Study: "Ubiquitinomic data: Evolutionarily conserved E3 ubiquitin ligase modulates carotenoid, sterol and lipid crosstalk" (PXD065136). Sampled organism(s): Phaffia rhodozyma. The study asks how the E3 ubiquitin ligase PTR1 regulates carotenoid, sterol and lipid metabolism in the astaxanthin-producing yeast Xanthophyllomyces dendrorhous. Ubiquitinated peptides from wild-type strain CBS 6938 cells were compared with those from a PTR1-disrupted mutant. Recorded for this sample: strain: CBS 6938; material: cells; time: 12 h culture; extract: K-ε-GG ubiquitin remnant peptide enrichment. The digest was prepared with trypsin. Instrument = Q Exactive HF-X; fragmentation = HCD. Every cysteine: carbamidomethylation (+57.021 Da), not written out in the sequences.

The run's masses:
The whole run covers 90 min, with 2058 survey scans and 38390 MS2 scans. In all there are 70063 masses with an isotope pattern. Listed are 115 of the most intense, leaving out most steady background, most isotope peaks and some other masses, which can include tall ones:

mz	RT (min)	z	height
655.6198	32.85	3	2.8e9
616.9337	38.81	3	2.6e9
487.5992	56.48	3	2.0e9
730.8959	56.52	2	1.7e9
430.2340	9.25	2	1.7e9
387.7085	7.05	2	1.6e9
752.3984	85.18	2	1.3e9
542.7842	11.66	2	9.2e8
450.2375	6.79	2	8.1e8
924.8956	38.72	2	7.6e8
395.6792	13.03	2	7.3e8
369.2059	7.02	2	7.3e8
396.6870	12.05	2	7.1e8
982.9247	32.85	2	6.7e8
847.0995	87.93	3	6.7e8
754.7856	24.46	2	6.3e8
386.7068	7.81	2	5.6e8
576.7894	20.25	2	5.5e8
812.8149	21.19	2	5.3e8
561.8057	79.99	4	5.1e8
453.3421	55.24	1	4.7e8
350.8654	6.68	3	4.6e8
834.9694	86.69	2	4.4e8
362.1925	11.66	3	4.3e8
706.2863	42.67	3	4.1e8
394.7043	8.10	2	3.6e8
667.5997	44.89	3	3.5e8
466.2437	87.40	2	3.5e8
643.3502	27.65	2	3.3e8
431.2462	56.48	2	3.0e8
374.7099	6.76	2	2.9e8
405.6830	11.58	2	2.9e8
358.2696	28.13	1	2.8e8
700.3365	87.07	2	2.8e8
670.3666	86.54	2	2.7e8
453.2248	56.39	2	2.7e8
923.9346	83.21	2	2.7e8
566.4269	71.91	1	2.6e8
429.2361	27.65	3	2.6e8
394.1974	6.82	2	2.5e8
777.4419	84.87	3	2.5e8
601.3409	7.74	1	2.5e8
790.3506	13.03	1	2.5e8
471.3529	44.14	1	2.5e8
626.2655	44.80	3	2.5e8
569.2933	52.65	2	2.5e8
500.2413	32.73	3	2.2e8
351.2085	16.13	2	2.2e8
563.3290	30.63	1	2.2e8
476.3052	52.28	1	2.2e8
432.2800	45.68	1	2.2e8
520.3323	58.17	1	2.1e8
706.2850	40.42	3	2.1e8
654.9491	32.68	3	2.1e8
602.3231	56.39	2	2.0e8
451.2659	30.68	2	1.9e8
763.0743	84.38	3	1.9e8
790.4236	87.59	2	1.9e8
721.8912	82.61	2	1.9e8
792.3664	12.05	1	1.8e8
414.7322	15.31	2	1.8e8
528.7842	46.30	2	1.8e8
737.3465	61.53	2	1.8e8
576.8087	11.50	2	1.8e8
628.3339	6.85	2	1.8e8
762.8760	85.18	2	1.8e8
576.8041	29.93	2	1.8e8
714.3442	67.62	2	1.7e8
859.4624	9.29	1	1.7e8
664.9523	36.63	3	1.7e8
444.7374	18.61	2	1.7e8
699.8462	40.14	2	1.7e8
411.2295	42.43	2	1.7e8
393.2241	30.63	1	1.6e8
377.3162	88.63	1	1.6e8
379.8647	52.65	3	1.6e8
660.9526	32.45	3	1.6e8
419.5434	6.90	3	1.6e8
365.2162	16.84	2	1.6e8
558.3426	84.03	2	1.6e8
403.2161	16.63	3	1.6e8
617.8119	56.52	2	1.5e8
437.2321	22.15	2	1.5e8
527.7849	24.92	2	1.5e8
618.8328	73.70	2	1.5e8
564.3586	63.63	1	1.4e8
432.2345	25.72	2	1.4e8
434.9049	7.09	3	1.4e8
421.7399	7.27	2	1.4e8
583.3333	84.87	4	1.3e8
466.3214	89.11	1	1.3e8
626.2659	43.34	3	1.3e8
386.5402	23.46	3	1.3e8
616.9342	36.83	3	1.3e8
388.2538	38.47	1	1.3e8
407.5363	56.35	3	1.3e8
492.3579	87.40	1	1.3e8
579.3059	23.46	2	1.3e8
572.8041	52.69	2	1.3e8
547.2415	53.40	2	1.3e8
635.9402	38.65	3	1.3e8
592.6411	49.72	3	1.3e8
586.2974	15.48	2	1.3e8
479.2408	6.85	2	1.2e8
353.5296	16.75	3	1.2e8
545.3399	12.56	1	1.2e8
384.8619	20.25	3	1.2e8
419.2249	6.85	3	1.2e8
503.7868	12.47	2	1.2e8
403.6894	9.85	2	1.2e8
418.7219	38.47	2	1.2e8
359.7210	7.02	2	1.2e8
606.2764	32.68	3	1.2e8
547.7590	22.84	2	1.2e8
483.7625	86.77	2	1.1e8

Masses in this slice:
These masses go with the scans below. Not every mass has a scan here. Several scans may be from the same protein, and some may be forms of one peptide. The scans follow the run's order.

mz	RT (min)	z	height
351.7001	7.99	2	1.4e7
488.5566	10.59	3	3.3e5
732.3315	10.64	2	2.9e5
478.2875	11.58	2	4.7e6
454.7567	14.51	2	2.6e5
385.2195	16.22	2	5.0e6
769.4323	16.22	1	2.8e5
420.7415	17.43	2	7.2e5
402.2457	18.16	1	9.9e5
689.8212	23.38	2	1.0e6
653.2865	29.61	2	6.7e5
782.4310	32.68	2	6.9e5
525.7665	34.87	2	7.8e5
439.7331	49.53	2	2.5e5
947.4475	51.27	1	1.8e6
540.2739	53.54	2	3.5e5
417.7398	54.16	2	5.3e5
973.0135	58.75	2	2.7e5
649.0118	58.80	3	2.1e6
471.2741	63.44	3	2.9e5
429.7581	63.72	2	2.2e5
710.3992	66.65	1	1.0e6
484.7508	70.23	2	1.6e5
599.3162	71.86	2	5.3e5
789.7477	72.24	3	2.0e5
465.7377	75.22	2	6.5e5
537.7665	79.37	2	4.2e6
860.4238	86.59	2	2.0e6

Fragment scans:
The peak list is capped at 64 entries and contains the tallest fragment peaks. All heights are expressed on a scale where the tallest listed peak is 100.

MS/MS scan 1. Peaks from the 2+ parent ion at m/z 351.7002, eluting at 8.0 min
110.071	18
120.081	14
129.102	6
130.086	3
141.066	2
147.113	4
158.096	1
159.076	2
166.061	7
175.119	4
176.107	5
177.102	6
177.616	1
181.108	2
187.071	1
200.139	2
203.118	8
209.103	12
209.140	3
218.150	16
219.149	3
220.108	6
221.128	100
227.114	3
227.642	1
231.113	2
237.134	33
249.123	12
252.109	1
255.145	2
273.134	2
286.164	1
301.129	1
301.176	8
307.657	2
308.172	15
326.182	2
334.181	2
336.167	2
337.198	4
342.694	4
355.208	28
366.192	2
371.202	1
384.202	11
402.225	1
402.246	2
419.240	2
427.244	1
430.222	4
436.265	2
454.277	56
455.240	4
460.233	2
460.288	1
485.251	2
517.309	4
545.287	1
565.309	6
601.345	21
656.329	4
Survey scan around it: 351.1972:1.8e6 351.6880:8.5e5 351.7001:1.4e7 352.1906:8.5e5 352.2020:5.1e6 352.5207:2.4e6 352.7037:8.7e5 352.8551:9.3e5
Fragment matches: y1-H2O (129.10), y1-NH3 (130.09), y1 (147.11), y2-H2O (200.14), y2 (218.15), y6-NH3 2+ (286.16), prec-H2O 2+ (342.69), y4 (460.29), b5 (485.25), y5 (517.31)
Matches:
#1 NAGNKAK, 60%
#2 something else, 40%
From: Ribosomal RNA-processing protein 8 (A0A0F7SPM7, Phaffia rhodozyma), if the peptide is right

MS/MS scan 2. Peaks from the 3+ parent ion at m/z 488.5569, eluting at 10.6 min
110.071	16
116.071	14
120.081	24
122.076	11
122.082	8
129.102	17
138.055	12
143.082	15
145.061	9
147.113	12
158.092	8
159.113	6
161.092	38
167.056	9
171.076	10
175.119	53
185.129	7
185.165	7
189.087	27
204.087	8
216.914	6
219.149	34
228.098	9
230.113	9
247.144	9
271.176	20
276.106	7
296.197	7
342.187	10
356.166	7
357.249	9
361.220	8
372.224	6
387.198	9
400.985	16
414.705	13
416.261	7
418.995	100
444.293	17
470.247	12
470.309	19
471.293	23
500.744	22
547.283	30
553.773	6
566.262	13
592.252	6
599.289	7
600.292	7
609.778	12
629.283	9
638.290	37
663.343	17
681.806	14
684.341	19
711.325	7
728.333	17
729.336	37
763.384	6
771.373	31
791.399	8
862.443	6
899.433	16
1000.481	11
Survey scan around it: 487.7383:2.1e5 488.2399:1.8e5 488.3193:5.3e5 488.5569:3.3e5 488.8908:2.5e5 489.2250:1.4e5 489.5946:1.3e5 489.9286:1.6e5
Fragment matches: imm H (110.07), y1-NH3 (158.09), a2 (161.09), b2-H2O (171.08), y1 (175.12), b2 (189.09), b3-H2O (228.10), y3 (361.22), y9 2+ (500.74), y5 (547.28), y10 2+ (566.26), y11 2+ (609.78), y12-H2O 2+ (629.28), y12 2+ (638.29), y13 2+ (681.81), y6 (684.34), y7 (771.37), y8 (899.43), y9 (1000.48)
Matches:
#1 TSGSMTQSHGEVSR, 99%
From: Histone acetyltransferase ESA1 (A0A0F7SKU6, Phaffia rhodozyma)

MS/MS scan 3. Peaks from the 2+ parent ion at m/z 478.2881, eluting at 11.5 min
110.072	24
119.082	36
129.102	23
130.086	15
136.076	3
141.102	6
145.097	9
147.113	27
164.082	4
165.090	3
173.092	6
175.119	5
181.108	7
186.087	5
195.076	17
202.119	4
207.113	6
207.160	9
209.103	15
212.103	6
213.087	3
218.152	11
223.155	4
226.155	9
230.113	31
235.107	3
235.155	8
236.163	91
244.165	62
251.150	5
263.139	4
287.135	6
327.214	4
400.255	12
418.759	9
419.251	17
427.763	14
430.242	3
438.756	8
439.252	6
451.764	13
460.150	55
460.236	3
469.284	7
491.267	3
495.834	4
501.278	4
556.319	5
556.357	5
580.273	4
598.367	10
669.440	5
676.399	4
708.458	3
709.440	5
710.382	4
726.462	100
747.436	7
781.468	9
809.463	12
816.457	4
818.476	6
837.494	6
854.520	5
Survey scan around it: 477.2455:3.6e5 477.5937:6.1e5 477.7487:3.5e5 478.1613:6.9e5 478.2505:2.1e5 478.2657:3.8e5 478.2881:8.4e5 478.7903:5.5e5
Fragment matches: no assignments
Matches: none found

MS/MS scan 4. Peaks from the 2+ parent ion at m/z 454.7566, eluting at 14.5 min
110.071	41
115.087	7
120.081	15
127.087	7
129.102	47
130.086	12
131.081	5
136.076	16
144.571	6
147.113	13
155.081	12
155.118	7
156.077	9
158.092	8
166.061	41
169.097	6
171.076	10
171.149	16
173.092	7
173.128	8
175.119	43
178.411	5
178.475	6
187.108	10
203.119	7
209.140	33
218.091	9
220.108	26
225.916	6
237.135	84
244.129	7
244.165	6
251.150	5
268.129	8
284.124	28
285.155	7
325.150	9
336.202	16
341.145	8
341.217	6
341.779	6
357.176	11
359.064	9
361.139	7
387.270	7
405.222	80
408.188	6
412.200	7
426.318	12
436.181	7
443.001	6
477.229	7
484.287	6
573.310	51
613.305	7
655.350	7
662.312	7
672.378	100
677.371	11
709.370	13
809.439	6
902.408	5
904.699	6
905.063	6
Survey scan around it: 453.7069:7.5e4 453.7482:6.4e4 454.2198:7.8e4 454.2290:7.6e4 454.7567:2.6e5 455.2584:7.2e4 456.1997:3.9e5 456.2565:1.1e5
Fragment matches: imm H (110.07), y1-NH3 (158.09), y1 (175.12), a2 (209.14), b2 (237.14), int(NLG) (285.16), b3 (336.20), y7 2+ (405.22), y5 (573.31), y6-NH3 (655.35), y6 (672.38), b6 (677.37), y7 (809.44)
Matches:
#1 VHVNNLGR, 99%
From: Signal recognition particle receptor, alpha subunit (A0A0F7STR8, Phaffia rhodozyma)

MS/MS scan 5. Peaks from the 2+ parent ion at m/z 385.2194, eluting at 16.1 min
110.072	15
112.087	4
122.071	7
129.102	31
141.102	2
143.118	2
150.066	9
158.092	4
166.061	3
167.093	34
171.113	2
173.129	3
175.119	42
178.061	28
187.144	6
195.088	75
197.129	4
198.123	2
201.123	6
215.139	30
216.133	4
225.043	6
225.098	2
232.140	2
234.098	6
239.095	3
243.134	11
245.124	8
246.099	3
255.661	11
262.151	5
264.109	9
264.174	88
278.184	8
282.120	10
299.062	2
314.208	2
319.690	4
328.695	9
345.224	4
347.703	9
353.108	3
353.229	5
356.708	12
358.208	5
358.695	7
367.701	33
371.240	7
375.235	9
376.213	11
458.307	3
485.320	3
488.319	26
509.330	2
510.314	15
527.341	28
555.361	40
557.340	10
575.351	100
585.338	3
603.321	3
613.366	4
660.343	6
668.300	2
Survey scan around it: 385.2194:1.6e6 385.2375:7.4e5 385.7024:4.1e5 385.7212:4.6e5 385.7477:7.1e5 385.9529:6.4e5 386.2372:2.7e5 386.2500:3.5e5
Fragment matches: imm H (110.07), imm R-NH3 (112.09), y1-NH3 (158.09), a2 (167.09), int(SL-CO) (173.13), y1 (175.12), b2 (195.09), int(SL) (201.12), int(HS) (225.10), y2-NH3 (245.12), y2 (262.15), b3-H2O (264.11), b3 (282.12), int(SLL) (314.21), y6-H2O 2+ (347.70), y6 2+ (356.71), y3-NH3 (358.21), y3 (375.24), prec-H2O 2+ (376.21), y4 (488.32), y5-H2O (557.34), y5 (575.35)
Matches:
#1 GHSLLSR, 99%
From: Glutaredoxin-related protein (A0A0F7SM71, Phaffia rhodozyma)

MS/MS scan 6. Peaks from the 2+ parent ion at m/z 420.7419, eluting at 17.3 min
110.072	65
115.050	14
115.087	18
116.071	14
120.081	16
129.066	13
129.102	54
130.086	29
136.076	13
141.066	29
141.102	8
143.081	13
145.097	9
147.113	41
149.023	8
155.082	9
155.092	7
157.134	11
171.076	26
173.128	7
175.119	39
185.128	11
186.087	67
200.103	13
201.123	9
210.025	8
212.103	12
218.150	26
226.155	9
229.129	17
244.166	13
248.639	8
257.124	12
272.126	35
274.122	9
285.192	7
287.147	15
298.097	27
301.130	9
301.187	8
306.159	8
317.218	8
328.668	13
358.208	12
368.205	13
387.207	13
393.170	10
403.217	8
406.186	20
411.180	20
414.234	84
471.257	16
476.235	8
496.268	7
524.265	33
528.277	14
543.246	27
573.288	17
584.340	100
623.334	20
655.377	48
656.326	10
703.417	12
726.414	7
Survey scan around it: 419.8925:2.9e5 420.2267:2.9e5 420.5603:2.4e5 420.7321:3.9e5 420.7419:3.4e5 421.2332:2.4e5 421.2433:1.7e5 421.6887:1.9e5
Fragment matches: imm H (110.07), y1-H2O (129.10), y1-NH3 (130.09), y1 (147.11), y2-NH3 (201.12), y2 (218.15), b2 (298.10), y3 (317.22), int(CLI) (387.21), b3-H2O (393.17), b3 (411.18), a4 (496.27), b4 (524.27), b5 (623.33), y6 (703.42)
Matches:
#1 HCLIVAK, 99%
From: Prephenate dehydratase (A0A0F7SQB1, Phaffia rhodozyma)

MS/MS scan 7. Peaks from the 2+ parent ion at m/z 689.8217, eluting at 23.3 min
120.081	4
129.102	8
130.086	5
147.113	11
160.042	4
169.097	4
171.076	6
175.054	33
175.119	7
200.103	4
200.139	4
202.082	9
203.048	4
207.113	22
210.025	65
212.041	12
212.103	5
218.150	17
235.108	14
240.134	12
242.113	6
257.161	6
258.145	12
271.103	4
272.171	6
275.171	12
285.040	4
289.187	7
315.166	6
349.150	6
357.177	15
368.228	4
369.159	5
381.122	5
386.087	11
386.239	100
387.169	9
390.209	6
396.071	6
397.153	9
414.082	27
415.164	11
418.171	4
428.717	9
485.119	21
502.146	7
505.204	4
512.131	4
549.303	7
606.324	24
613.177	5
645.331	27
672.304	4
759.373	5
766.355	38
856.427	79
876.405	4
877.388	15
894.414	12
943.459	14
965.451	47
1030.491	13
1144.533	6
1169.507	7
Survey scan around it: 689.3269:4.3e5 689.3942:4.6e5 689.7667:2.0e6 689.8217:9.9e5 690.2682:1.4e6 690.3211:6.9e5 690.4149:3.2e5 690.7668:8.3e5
Fragment matches: imm F (120.08), y1 (175.12), int(AGA) (200.10), a2 (207.11), b2 (235.11), b3 (349.15), y4 (390.21), b4-H2O (418.17), y9 2+ (428.72), b5-H2O (505.20), y7 (645.33), y8 (759.37), y9 (856.43), y10 (943.46), y11 (1030.49), y12 (1144.53)
Matches:
#1 SFNSSPNPSAGASR, 99%
From: Actin cytoskeleton-regulatory complex protein PAN1 (A0A0F7SIR3, Phaffia rhodozyma)

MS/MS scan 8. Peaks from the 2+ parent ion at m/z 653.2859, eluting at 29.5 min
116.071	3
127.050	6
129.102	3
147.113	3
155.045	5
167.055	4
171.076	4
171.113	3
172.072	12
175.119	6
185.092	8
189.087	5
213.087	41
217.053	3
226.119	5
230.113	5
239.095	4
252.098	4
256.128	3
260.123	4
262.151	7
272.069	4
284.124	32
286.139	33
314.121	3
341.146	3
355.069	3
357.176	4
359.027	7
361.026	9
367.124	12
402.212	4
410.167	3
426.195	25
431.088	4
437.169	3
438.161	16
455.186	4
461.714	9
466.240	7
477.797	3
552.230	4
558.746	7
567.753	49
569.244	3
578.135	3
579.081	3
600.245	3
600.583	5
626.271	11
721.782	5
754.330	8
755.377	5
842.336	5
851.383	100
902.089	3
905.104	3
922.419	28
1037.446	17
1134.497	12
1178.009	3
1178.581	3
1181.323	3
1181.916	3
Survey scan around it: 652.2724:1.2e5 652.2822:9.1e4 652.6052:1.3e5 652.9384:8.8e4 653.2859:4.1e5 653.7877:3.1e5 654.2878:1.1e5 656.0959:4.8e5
Fragment matches: b2-NH3 (155.05), b2 (172.07), y1 (175.12), int(PD-CO) (185.09), int(PD) (213.09), int(PQ) (226.12), b3-NH3 (252.10), y2 (262.15), int(PDA) (284.12), b4-NH3 (367.12), y7 2+ (426.20), b5-NH3 (438.16), b5 (455.19), y8 2+ (461.71), y4 (466.24), y10-H2O 2+ (558.75), y10 2+ (567.75), y5 (626.27), y6 (754.33), y7 (851.38), y8 (922.42), y9 (1037.45), y10 (1134.50)
Matches:
#1 GNPDAPQCGFSR, 99%
From: Glutaredoxin-related protein (A0A0F7SM71, Phaffia rhodozyma)

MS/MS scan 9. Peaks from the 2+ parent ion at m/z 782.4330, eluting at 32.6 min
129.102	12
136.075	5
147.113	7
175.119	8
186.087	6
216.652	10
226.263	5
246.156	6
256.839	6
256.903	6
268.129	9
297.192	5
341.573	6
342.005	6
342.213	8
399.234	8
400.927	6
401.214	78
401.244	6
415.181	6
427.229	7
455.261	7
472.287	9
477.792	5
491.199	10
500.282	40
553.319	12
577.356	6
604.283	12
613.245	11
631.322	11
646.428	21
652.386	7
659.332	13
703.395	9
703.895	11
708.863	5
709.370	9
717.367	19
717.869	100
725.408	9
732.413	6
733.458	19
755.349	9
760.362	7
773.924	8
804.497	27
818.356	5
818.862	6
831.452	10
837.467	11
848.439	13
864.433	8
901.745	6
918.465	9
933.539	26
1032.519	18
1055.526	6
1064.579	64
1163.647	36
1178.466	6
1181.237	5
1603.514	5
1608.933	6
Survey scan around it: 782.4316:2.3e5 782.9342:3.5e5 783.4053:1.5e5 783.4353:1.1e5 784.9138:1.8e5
Fragment matches: no assignments
Matches: unassigned

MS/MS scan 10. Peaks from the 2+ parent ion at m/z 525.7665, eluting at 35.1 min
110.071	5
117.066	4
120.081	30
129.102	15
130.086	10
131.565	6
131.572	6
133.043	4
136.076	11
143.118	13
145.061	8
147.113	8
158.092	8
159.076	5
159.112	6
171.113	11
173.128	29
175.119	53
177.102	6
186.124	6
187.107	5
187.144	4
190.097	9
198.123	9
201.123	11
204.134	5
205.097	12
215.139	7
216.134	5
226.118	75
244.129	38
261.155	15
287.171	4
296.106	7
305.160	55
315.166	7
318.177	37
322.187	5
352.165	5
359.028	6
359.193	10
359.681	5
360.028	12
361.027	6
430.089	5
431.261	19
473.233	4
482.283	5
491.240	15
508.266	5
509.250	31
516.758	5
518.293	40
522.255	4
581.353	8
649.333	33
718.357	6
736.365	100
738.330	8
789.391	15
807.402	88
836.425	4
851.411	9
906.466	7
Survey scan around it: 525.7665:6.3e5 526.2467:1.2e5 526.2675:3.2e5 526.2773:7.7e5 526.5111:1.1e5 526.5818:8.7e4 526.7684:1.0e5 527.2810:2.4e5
Fragment matches: a2 (117.07), y1-H2O (129.10), y1-NH3 (130.09), int(VA-CO) (143.12), b2 (145.06), y1 (147.11), int(AS) (159.08), int(VA) (171.11), int(SL-CO) (173.13), y2-H2O (186.12), y2-NH3 (187.11), int(SL) (201.12), y2 (204.13), a3 (216.13), b3-H2O (226.12), b3 (244.13), y3 (261.16), a4 (287.17), b4 (315.17), y4 (318.18), y8-H2O 2+ (359.68), y5 (431.26), prec-H2O 2+ (516.76), y6 (518.29), y7 (649.33), y8-H2O (718.36), y8 (736.37), y9-H2O (789.39), y9 (807.40), y10 (906.47)
Matches:
#1 GSVASMSLGGGK, 99%
From: Serine-type endopeptidase (A0A0F7SPB2, Phaffia rhodozyma)

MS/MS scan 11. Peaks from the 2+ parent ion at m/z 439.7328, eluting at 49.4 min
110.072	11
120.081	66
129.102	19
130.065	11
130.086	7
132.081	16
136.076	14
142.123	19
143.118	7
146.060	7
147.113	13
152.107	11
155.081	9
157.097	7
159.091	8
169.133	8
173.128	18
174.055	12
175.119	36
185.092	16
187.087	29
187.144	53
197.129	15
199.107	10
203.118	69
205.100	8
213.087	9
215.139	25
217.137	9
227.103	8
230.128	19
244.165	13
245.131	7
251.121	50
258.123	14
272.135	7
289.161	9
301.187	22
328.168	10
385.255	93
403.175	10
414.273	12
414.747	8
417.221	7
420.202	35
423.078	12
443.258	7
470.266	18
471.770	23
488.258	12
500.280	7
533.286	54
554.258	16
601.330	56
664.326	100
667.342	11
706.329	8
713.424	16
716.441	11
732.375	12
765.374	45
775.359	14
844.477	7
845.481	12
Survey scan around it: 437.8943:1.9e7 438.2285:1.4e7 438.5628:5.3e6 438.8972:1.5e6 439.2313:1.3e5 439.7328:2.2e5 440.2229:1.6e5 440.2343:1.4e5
Fragment matches: y1 (175.12), a2 (187.14), b2-H2O (197.13), b2 (215.14), y2-NH3 (272.14), y2 (289.16), b3-H2O (328.17), y3-NH3 (403.18), y3 (420.20), y4 (533.29), y5 (664.33), y6 (765.37)
Matches:
#1 LTMLMNR, 99%
From: Glutaredoxin-related protein (A0A0F7SM71, Phaffia rhodozyma)

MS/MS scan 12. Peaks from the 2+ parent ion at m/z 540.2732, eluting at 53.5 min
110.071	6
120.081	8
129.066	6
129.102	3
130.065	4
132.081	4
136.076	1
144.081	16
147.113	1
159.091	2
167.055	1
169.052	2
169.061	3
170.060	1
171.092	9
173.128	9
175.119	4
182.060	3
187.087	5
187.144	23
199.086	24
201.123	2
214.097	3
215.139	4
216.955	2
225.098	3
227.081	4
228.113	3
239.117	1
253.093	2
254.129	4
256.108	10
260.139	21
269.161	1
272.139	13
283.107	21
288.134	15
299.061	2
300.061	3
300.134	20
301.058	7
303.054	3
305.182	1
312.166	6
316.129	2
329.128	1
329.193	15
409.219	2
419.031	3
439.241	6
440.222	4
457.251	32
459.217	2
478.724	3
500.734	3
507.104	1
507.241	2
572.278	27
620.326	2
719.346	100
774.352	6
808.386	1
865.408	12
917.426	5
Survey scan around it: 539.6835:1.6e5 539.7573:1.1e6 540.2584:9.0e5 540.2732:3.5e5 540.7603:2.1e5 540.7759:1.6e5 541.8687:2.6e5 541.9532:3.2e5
Fragment matches: y1-H2O (129.10), y1 (147.11), a2 (187.14), b2 (215.14), y3 (305.18), y5 (507.24), y6 (620.33), y8 (808.39), y9 (865.41)
Matches:
#1 TLGGMLSDASK, 90%
From: phosphoinositide 5-phosphatase (A0A0F7SIM0, Phaffia rhodozyma)

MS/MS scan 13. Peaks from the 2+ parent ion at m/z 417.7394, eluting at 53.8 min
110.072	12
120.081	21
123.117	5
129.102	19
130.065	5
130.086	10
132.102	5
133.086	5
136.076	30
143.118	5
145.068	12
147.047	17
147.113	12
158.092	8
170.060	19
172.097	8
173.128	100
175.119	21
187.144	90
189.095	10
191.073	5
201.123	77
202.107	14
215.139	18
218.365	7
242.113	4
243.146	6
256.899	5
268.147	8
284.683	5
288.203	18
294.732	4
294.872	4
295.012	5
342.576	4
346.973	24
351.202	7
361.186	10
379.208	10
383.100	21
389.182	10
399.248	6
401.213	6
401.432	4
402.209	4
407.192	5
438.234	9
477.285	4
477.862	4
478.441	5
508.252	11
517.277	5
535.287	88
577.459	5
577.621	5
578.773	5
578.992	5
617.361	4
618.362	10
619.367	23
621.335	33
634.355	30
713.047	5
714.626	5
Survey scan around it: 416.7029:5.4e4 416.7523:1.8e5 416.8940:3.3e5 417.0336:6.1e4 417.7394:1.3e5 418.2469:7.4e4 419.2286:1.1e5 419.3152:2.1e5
Fragment matches: imm F (120.08), y1-H2O (129.10), y1-NH3 (130.09), y1 (147.11), a2 (173.13), b2 (201.12), int(PSG) (242.11), y5 2+ (268.15), y3 (351.20), int(PSGF) (389.18), y4 (438.23), y5-H2O (517.28), y5 (535.29), y6 (634.36)
Matches:
#1 SLVPSGFK, 99%
From: Ribosomal RNA-processing protein 8 (A0A0F7SPM7, Phaffia rhodozyma)

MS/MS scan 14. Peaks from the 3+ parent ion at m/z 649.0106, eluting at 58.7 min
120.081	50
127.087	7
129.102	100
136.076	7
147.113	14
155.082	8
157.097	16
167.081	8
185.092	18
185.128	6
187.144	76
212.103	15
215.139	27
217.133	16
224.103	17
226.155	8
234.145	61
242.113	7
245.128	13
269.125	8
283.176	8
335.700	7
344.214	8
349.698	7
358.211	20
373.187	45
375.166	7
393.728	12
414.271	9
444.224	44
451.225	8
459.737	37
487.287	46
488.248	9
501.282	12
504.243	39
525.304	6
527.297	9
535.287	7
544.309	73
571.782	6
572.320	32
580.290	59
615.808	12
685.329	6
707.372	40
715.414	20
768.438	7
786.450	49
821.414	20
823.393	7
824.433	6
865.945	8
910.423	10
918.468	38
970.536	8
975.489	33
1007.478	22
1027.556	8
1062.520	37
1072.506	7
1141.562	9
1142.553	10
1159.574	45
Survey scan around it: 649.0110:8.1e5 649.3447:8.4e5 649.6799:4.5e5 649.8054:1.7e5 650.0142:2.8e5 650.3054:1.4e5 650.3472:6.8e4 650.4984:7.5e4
Fragment matches: imm F (120.08), int(GP-CO) (127.09), y1-H2O (129.10), imm Y (136.08), y1 (147.11), int(GP) (155.08), int(GV) (157.10), int(PS-H2O) (167.08), int(PS) (185.09), a2 (187.14), int(PN) (212.10), b2 (215.14), int(PF-CO) (217.13), int(PSG-H2O) (224.10), int(KP) (226.16), y2 (234.15), int(PSG) (242.11), int(PF) (245.13), int(GPN) (269.13), b6-NH3 2+ (349.70), b6 2+ (358.21), int(PFQ) (373.19), int(PNY) (375.17), b7 2+ (393.73), int(PFQA) (444.22), y9-NH3 2+ (451.23), y9 2+ (459.74), y5 (487.29), y10 2+ (488.25), int(KPFQ) (501.28), y6 (544.31), y12-NH3 2+ (571.78), y12 2+ (580.29), y13 2+ (615.81), y7 (707.37), b6 (715.41), b7-H2O (768.44), b7 (786.45), y8 (821.41), y17 2+ (865.95), y9 (918.47), b9 (970.54), y10 (975.49), b10 (1027.56), y11 (1062.52), y12-H2O (1141.56), y12-NH3 (1142.55), y12 (1159.57)
Matches:
#1 TLKPFQAPSGPNYGPGVSK, 99%
From: Signal recognition particle receptor, alpha subunit (A0A0F7STR8, Phaffia rhodozyma)

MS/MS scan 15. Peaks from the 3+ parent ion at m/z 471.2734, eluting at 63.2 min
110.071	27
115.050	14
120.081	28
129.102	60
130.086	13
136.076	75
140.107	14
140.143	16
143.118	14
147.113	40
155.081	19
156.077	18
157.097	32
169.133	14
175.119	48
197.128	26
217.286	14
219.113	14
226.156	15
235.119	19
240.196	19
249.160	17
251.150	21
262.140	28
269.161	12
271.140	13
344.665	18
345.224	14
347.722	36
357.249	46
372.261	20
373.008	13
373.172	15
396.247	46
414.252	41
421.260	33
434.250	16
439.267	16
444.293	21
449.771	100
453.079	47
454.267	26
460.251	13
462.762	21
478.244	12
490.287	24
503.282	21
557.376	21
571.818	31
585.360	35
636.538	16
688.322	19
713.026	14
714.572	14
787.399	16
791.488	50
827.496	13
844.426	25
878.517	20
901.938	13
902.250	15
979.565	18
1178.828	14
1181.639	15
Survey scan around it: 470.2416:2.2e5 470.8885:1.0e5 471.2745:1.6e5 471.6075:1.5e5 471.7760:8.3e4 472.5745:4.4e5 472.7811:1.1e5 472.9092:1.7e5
Fragment matches: imm H (110.07), a2 (129.10), imm Y (136.08), b2 (157.10), y1 (175.12), y3 (345.22), y6 2+ (347.72), y7 2+ (396.25), y4 (444.29), y9 2+ (490.29), y5 (557.38), y10 2+ (571.82), y7 (791.49), y8 (878.52), y9 (979.57)
Matches:
#1 VGLYTSPHLVAVR, 99%
From: Folylpolyglutamate synthase (A0A0F7SRL7, Phaffia rhodozyma)

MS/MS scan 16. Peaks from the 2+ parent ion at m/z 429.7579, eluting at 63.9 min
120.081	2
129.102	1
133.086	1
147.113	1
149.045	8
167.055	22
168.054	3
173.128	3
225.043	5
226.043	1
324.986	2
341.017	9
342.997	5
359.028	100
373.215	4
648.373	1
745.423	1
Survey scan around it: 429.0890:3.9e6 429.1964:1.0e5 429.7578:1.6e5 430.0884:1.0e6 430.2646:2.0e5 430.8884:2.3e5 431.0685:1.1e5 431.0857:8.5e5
Fragment matches: y1-H2O (129.10), y1 (147.11), y6 2+ (373.22), y5 (648.37), y6 (745.42)
Matches:
#1 IPWTLTK, 90%
From: Actin cytoskeleton-regulatory complex protein PAN1 (A0A0F7SIR3, Phaffia rhodozyma)

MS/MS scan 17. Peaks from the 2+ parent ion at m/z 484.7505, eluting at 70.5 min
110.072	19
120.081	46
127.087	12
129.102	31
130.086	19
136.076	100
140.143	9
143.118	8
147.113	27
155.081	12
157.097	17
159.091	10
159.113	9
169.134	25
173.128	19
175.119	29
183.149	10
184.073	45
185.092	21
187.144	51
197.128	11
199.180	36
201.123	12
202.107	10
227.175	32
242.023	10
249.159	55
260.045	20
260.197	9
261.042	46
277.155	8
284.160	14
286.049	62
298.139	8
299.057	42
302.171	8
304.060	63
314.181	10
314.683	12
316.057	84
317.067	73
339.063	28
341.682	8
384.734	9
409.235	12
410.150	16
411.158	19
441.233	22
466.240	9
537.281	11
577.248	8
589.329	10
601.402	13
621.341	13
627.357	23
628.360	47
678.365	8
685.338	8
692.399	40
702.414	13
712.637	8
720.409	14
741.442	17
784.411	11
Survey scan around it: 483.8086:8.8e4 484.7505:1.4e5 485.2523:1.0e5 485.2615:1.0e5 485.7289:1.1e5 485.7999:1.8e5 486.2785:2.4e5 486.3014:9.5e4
Fragment matches: imm F (120.08), y1-H2O (129.10), y1-NH3 (130.09), y1 (147.11), a2 (157.10), b2 (185.09), b3 (284.16), y7-CH4SO 2+ (409.24), y7 2+ (441.23), y5-CH4SO (621.34), y5 (685.34), y6-CH4SO (720.41), y6 (784.41)
Matches:
#1 SPVMLFM(ox)K, 55%
#2 SPVM(ox)LFMK, 35%
The site of the modification is ambiguous.
From: Glutaredoxin-related protein (A0A0F7SM71, Phaffia rhodozyma)

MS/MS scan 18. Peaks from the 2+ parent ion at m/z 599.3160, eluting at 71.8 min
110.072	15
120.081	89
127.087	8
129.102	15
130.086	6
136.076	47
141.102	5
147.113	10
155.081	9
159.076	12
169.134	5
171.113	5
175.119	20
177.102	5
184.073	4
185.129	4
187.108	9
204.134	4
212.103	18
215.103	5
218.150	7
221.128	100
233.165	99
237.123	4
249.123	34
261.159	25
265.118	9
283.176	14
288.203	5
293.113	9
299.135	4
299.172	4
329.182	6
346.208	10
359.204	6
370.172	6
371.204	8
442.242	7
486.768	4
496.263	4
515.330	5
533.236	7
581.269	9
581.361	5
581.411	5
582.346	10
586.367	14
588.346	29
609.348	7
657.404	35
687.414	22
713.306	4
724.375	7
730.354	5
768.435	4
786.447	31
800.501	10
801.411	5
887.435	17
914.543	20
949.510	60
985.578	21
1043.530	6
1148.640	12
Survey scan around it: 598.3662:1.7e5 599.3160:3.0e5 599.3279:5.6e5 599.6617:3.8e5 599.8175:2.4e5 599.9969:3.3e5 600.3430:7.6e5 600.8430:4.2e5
Fragment matches: imm F (120.08), imm Y (136.08), y1 (175.12), a2 (221.13), b2 (249.12), int(YE-CO) (265.12), y2 (288.20), int(YE) (293.11), int(ANI) (299.17), y4 (515.33), y5 (586.37), y6 (657.40), y7-H2O (768.44), y7 (786.45), y8 (949.51)
Matches:
#1 TFYEAANIIR, 99%
From: Isoform y (A0A0F7SQY1, Phaffia rhodozyma)

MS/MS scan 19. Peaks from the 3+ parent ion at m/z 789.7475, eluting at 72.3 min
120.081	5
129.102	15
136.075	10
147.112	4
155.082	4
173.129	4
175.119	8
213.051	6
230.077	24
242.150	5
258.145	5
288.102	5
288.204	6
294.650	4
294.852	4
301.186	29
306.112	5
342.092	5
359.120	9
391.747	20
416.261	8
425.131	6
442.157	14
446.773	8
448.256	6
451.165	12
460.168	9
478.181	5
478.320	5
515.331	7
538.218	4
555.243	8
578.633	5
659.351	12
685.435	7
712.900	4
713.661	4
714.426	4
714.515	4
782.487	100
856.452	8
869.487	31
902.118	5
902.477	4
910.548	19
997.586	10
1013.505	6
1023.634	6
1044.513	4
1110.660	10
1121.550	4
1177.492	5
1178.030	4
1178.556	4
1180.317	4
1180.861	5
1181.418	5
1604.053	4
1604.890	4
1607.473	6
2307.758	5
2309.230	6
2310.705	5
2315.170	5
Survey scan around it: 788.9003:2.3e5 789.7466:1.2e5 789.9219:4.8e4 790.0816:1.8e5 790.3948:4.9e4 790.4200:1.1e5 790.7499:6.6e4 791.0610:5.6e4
Fragment matches: int(PG) (155.08), y1 (175.12), b2-NH3 (213.05), b2 (230.08), int(LQ) (242.15), y2 (288.20), b3-NH3 (342.09), b3 (359.12), y7 2+ (391.75), y3 (416.26), b4-H2O (442.16), b4 (460.17), y4 (515.33), b5-H2O (555.24), y6 (685.44), y7 (782.49), y8 (910.55), y9 (1023.63), y10 (1110.66)
Matches:
#1 DNETLAEK(gg)NQSLQPGLVQLR, 99%
From: Uncharacterized conserved protein (A0A0F7SEH9, Phaffia rhodozyma)

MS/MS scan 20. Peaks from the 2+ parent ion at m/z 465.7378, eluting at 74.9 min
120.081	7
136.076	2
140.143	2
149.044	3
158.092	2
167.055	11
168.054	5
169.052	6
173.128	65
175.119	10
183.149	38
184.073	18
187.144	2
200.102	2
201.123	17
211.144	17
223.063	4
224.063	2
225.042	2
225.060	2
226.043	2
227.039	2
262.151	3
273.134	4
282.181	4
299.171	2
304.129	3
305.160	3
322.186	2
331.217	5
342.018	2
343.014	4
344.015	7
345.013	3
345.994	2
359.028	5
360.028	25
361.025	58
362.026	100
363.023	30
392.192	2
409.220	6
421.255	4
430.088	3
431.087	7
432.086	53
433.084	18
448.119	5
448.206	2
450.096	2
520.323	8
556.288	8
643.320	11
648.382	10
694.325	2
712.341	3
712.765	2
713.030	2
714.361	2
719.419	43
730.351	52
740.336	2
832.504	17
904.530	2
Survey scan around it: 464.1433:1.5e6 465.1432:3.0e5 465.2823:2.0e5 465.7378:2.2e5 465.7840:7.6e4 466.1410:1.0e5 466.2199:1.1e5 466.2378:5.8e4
Fragment matches: imm F (120.08), y1-NH3 (158.09), a2 (173.13), y1 (175.12), b2 (201.12), y2 (262.15), y3-NH3 (392.19), y3 (409.22), y4 (556.29), y5 (643.32), y6-H2O (712.34), y6 (730.35)
Matches:
#1 SLSSFFSR, 99%
From: Signal recognition particle receptor, alpha subunit (A0A0F7STR8, Phaffia rhodozyma)

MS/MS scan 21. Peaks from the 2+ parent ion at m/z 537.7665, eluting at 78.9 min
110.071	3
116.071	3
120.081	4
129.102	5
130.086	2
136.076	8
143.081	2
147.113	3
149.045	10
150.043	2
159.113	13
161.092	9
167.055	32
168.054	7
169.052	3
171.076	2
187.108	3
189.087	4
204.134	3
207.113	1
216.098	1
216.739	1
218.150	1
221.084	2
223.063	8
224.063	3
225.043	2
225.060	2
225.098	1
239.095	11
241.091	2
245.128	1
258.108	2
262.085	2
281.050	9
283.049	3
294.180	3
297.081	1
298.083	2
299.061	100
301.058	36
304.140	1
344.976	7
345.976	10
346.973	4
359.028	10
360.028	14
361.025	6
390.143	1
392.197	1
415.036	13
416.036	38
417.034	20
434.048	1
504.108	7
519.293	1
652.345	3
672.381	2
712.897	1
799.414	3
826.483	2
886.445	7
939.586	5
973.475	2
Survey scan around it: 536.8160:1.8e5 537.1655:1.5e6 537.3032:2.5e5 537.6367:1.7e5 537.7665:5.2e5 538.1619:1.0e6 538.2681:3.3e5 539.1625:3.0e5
Fragment matches: imm F (120.08), y1-H2O (129.10), y1-NH3 (130.09), y1 (147.11), a2 (161.09), b2-H2O (171.08), b2 (189.09), b3-H2O (258.11), y2 (294.18), y5 (652.35), y6 (799.41), y7 (886.45), y8 (973.48)
Matches:
#1 TSSFNPFFK, 90%
From: Actin cytoskeleton-regulatory complex protein PAN1 (A0A0F7SIR3, Phaffia rhodozyma)

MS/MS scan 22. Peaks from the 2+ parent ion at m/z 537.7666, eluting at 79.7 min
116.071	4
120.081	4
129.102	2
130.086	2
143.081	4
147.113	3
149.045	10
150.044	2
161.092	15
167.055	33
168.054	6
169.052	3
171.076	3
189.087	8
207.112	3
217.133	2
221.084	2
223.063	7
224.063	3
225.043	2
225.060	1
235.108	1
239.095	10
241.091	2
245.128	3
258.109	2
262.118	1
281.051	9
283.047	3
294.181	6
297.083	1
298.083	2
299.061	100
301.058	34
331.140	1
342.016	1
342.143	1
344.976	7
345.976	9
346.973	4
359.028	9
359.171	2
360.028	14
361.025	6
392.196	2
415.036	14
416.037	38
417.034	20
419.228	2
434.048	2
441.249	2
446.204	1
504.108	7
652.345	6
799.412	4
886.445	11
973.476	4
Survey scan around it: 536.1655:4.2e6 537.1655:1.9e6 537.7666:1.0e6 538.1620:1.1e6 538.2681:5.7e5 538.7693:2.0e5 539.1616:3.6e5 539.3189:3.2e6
The same precursor as scan 21. Recurring here: that scan's b2, y1, y2, y5, y6, y7 and y8.
Fragment matches: imm F (120.08), y1-H2O (129.10), y1-NH3 (130.09), y1 (147.11), a2 (161.09), b2-H2O (171.08), b2 (189.09), b3-H2O (258.11), y2 (294.18), y3 (441.25), y5 (652.35), y6 (799.41), y7 (886.45), y8 (973.48)
Matches:
#1 TSSFNPFFK, 99%
From: Actin cytoskeleton-regulatory complex protein PAN1 (A0A0F7SIR3, Phaffia rhodozyma)

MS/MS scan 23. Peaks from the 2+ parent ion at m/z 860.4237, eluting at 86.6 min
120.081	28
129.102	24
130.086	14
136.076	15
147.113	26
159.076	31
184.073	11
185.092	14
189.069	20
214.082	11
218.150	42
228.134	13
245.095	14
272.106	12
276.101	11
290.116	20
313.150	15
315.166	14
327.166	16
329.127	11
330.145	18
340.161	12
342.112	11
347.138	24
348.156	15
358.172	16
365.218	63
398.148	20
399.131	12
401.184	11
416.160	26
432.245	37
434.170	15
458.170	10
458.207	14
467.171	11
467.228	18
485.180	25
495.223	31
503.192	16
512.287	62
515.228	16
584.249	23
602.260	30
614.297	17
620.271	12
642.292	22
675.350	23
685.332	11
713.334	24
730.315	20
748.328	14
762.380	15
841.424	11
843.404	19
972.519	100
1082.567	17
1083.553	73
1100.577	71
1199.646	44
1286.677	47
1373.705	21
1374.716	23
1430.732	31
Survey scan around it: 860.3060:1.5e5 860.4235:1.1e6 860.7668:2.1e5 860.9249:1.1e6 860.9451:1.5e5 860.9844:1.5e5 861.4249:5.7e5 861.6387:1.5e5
Fragment matches: imm F (120.08), y1-H2O (129.10), y1-NH3 (130.09), imm Y (136.08), y1 (147.11), b2 (159.08), int(PS) (185.09), int(GM) (189.07), y2 (218.15), int(VQ) (228.13), b3-H2O (272.11), int(MGS) (276.10), b3 (290.12), int(SVQ) (315.17), b4-H2O (329.13), int(PSY-H2O) (330.15), b4 (347.14), int(PSY) (348.16), y3 (365.22), b5-H2O (416.16), b5 (434.17), int(YFF) (458.21), int(PSYF) (495.22), b6-H2O (503.19), y4 (512.29), b7-H2O (602.26), b7 (620.27), int(PSYFF) (642.29), y5 (675.35), int(PSYFFA) (713.33), b8-H2O (730.32), b8 (748.33), y6 (762.38), y7-H2O (841.42), b9-H2O (843.40), y8 (972.52), y9-H2O (1082.57), y9-NH3 (1083.55), y9 (1100.58), y10 (1199.65), y11 (1286.68), y12 (1373.71), y12 isotope (1374.72), y13 (1430.73)
Matches:
#1 TGMGSSVQLPSYFFAK, 99%
From: Oxaloacetate carrier (A0A0F7SE59, Phaffia rhodozyma)

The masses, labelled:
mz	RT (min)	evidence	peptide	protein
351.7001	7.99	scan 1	NAGNKAK (uncertain)	Ribosomal RNA-processing protein 8 (A0A0F7SPM7), if the peptide is right
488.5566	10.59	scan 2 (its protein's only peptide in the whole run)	TSGSMTQSHGEVSR	Histone acetyltransferase ESA1 (A0A0F7SKU6) (rests on one peptide)
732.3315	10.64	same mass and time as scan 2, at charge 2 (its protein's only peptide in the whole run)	TSGSMTQSHGEVSR	Histone acetyltransferase ESA1 (A0A0F7SKU6) (rests on one peptide)
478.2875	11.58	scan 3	unknown	-
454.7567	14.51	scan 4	VHVNNLGR	Signal recognition particle receptor, alpha subunit (A0A0F7STR8)
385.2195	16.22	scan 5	GHSLLSR	Glutaredoxin-related protein (A0A0F7SM71)
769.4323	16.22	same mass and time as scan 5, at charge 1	GHSLLSR	Glutaredoxin-related protein (A0A0F7SM71)
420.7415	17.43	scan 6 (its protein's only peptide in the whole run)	HCLIVAK	Prephenate dehydratase (A0A0F7SQB1) (rests on one peptide)
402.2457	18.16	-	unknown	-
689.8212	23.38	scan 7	SFNSSPNPSAGASR	Actin cytoskeleton-regulatory complex protein PAN1 (A0A0F7SIR3)
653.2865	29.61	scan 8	GNPDAPQCGFSR	Glutaredoxin-related protein (A0A0F7SM71)
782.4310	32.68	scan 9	unknown	-
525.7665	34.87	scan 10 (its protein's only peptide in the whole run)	GSVASMSLGGGK	Serine-type endopeptidase (A0A0F7SPB2) (rests on one peptide)
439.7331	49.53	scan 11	LTMLMNR	Glutaredoxin-related protein (A0A0F7SM71)
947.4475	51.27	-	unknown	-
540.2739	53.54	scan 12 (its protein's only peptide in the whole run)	TLGGMLSDASK	phosphoinositide 5-phosphatase (A0A0F7SIM0) (rests on one peptide)
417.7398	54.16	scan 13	SLVPSGFK	Ribosomal RNA-processing protein 8 (A0A0F7SPM7)
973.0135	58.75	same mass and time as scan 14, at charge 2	TLKPFQAPSGPNYGPGVSK	Signal recognition particle receptor, alpha subunit (A0A0F7STR8)
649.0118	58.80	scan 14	TLKPFQAPSGPNYGPGVSK	Signal recognition particle receptor, alpha subunit (A0A0F7STR8)
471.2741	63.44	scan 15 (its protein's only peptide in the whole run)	VGLYTSPHLVAVR	Folylpolyglutamate synthase (A0A0F7SRL7) (rests on one peptide)
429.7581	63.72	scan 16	IPWTLTK	Actin cytoskeleton-regulatory complex protein PAN1 (A0A0F7SIR3)
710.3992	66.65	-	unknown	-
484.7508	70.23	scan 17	SPVMLFM(ox)K (site uncertain)	Glutaredoxin-related protein (A0A0F7SM71)
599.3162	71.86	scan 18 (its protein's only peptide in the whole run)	TFYEAANIIR	Isoform y (A0A0F7SQY1) (rests on one peptide)
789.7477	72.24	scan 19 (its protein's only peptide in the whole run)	DNETLAEK(gg)NQSLQPGLVQLR	Uncharacterized conserved protein (A0A0F7SEH9) (rests on one peptide)
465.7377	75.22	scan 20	SLSSFFSR	Signal recognition particle receptor, alpha subunit (A0A0F7STR8)
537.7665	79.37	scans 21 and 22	TSSFNPFFK	Actin cytoskeleton-regulatory complex protein PAN1 (A0A0F7SIR3)
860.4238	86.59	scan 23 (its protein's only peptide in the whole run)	TGMGSSVQLPSYFFAK	Oxaloacetate carrier (A0A0F7SE59) (rests on one peptide)

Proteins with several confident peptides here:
- Scans 4, 14 and 20: 3 peptides of Signal recognition particle receptor, alpha subunit (A0A0F7STR8, Phaffia rhodozyma). These scans cover residues 36-54, 402-409 and 565-572 of its 740 residues.
- Scans 5, 8, 11 and 17: 4 peptides of Glutaredoxin-related protein (A0A0F7SM71, Phaffia rhodozyma). These scans cover residues 87-93 and 135-161 of its 230 residues.
- Scans 7, 16, 21 and 22: 3 peptides of Actin cytoskeleton-regulatory complex protein PAN1 (A0A0F7SIR3, Phaffia rhodozyma). These scans cover residues 179-185, 313-326 and 827-835 of its 1803 residues.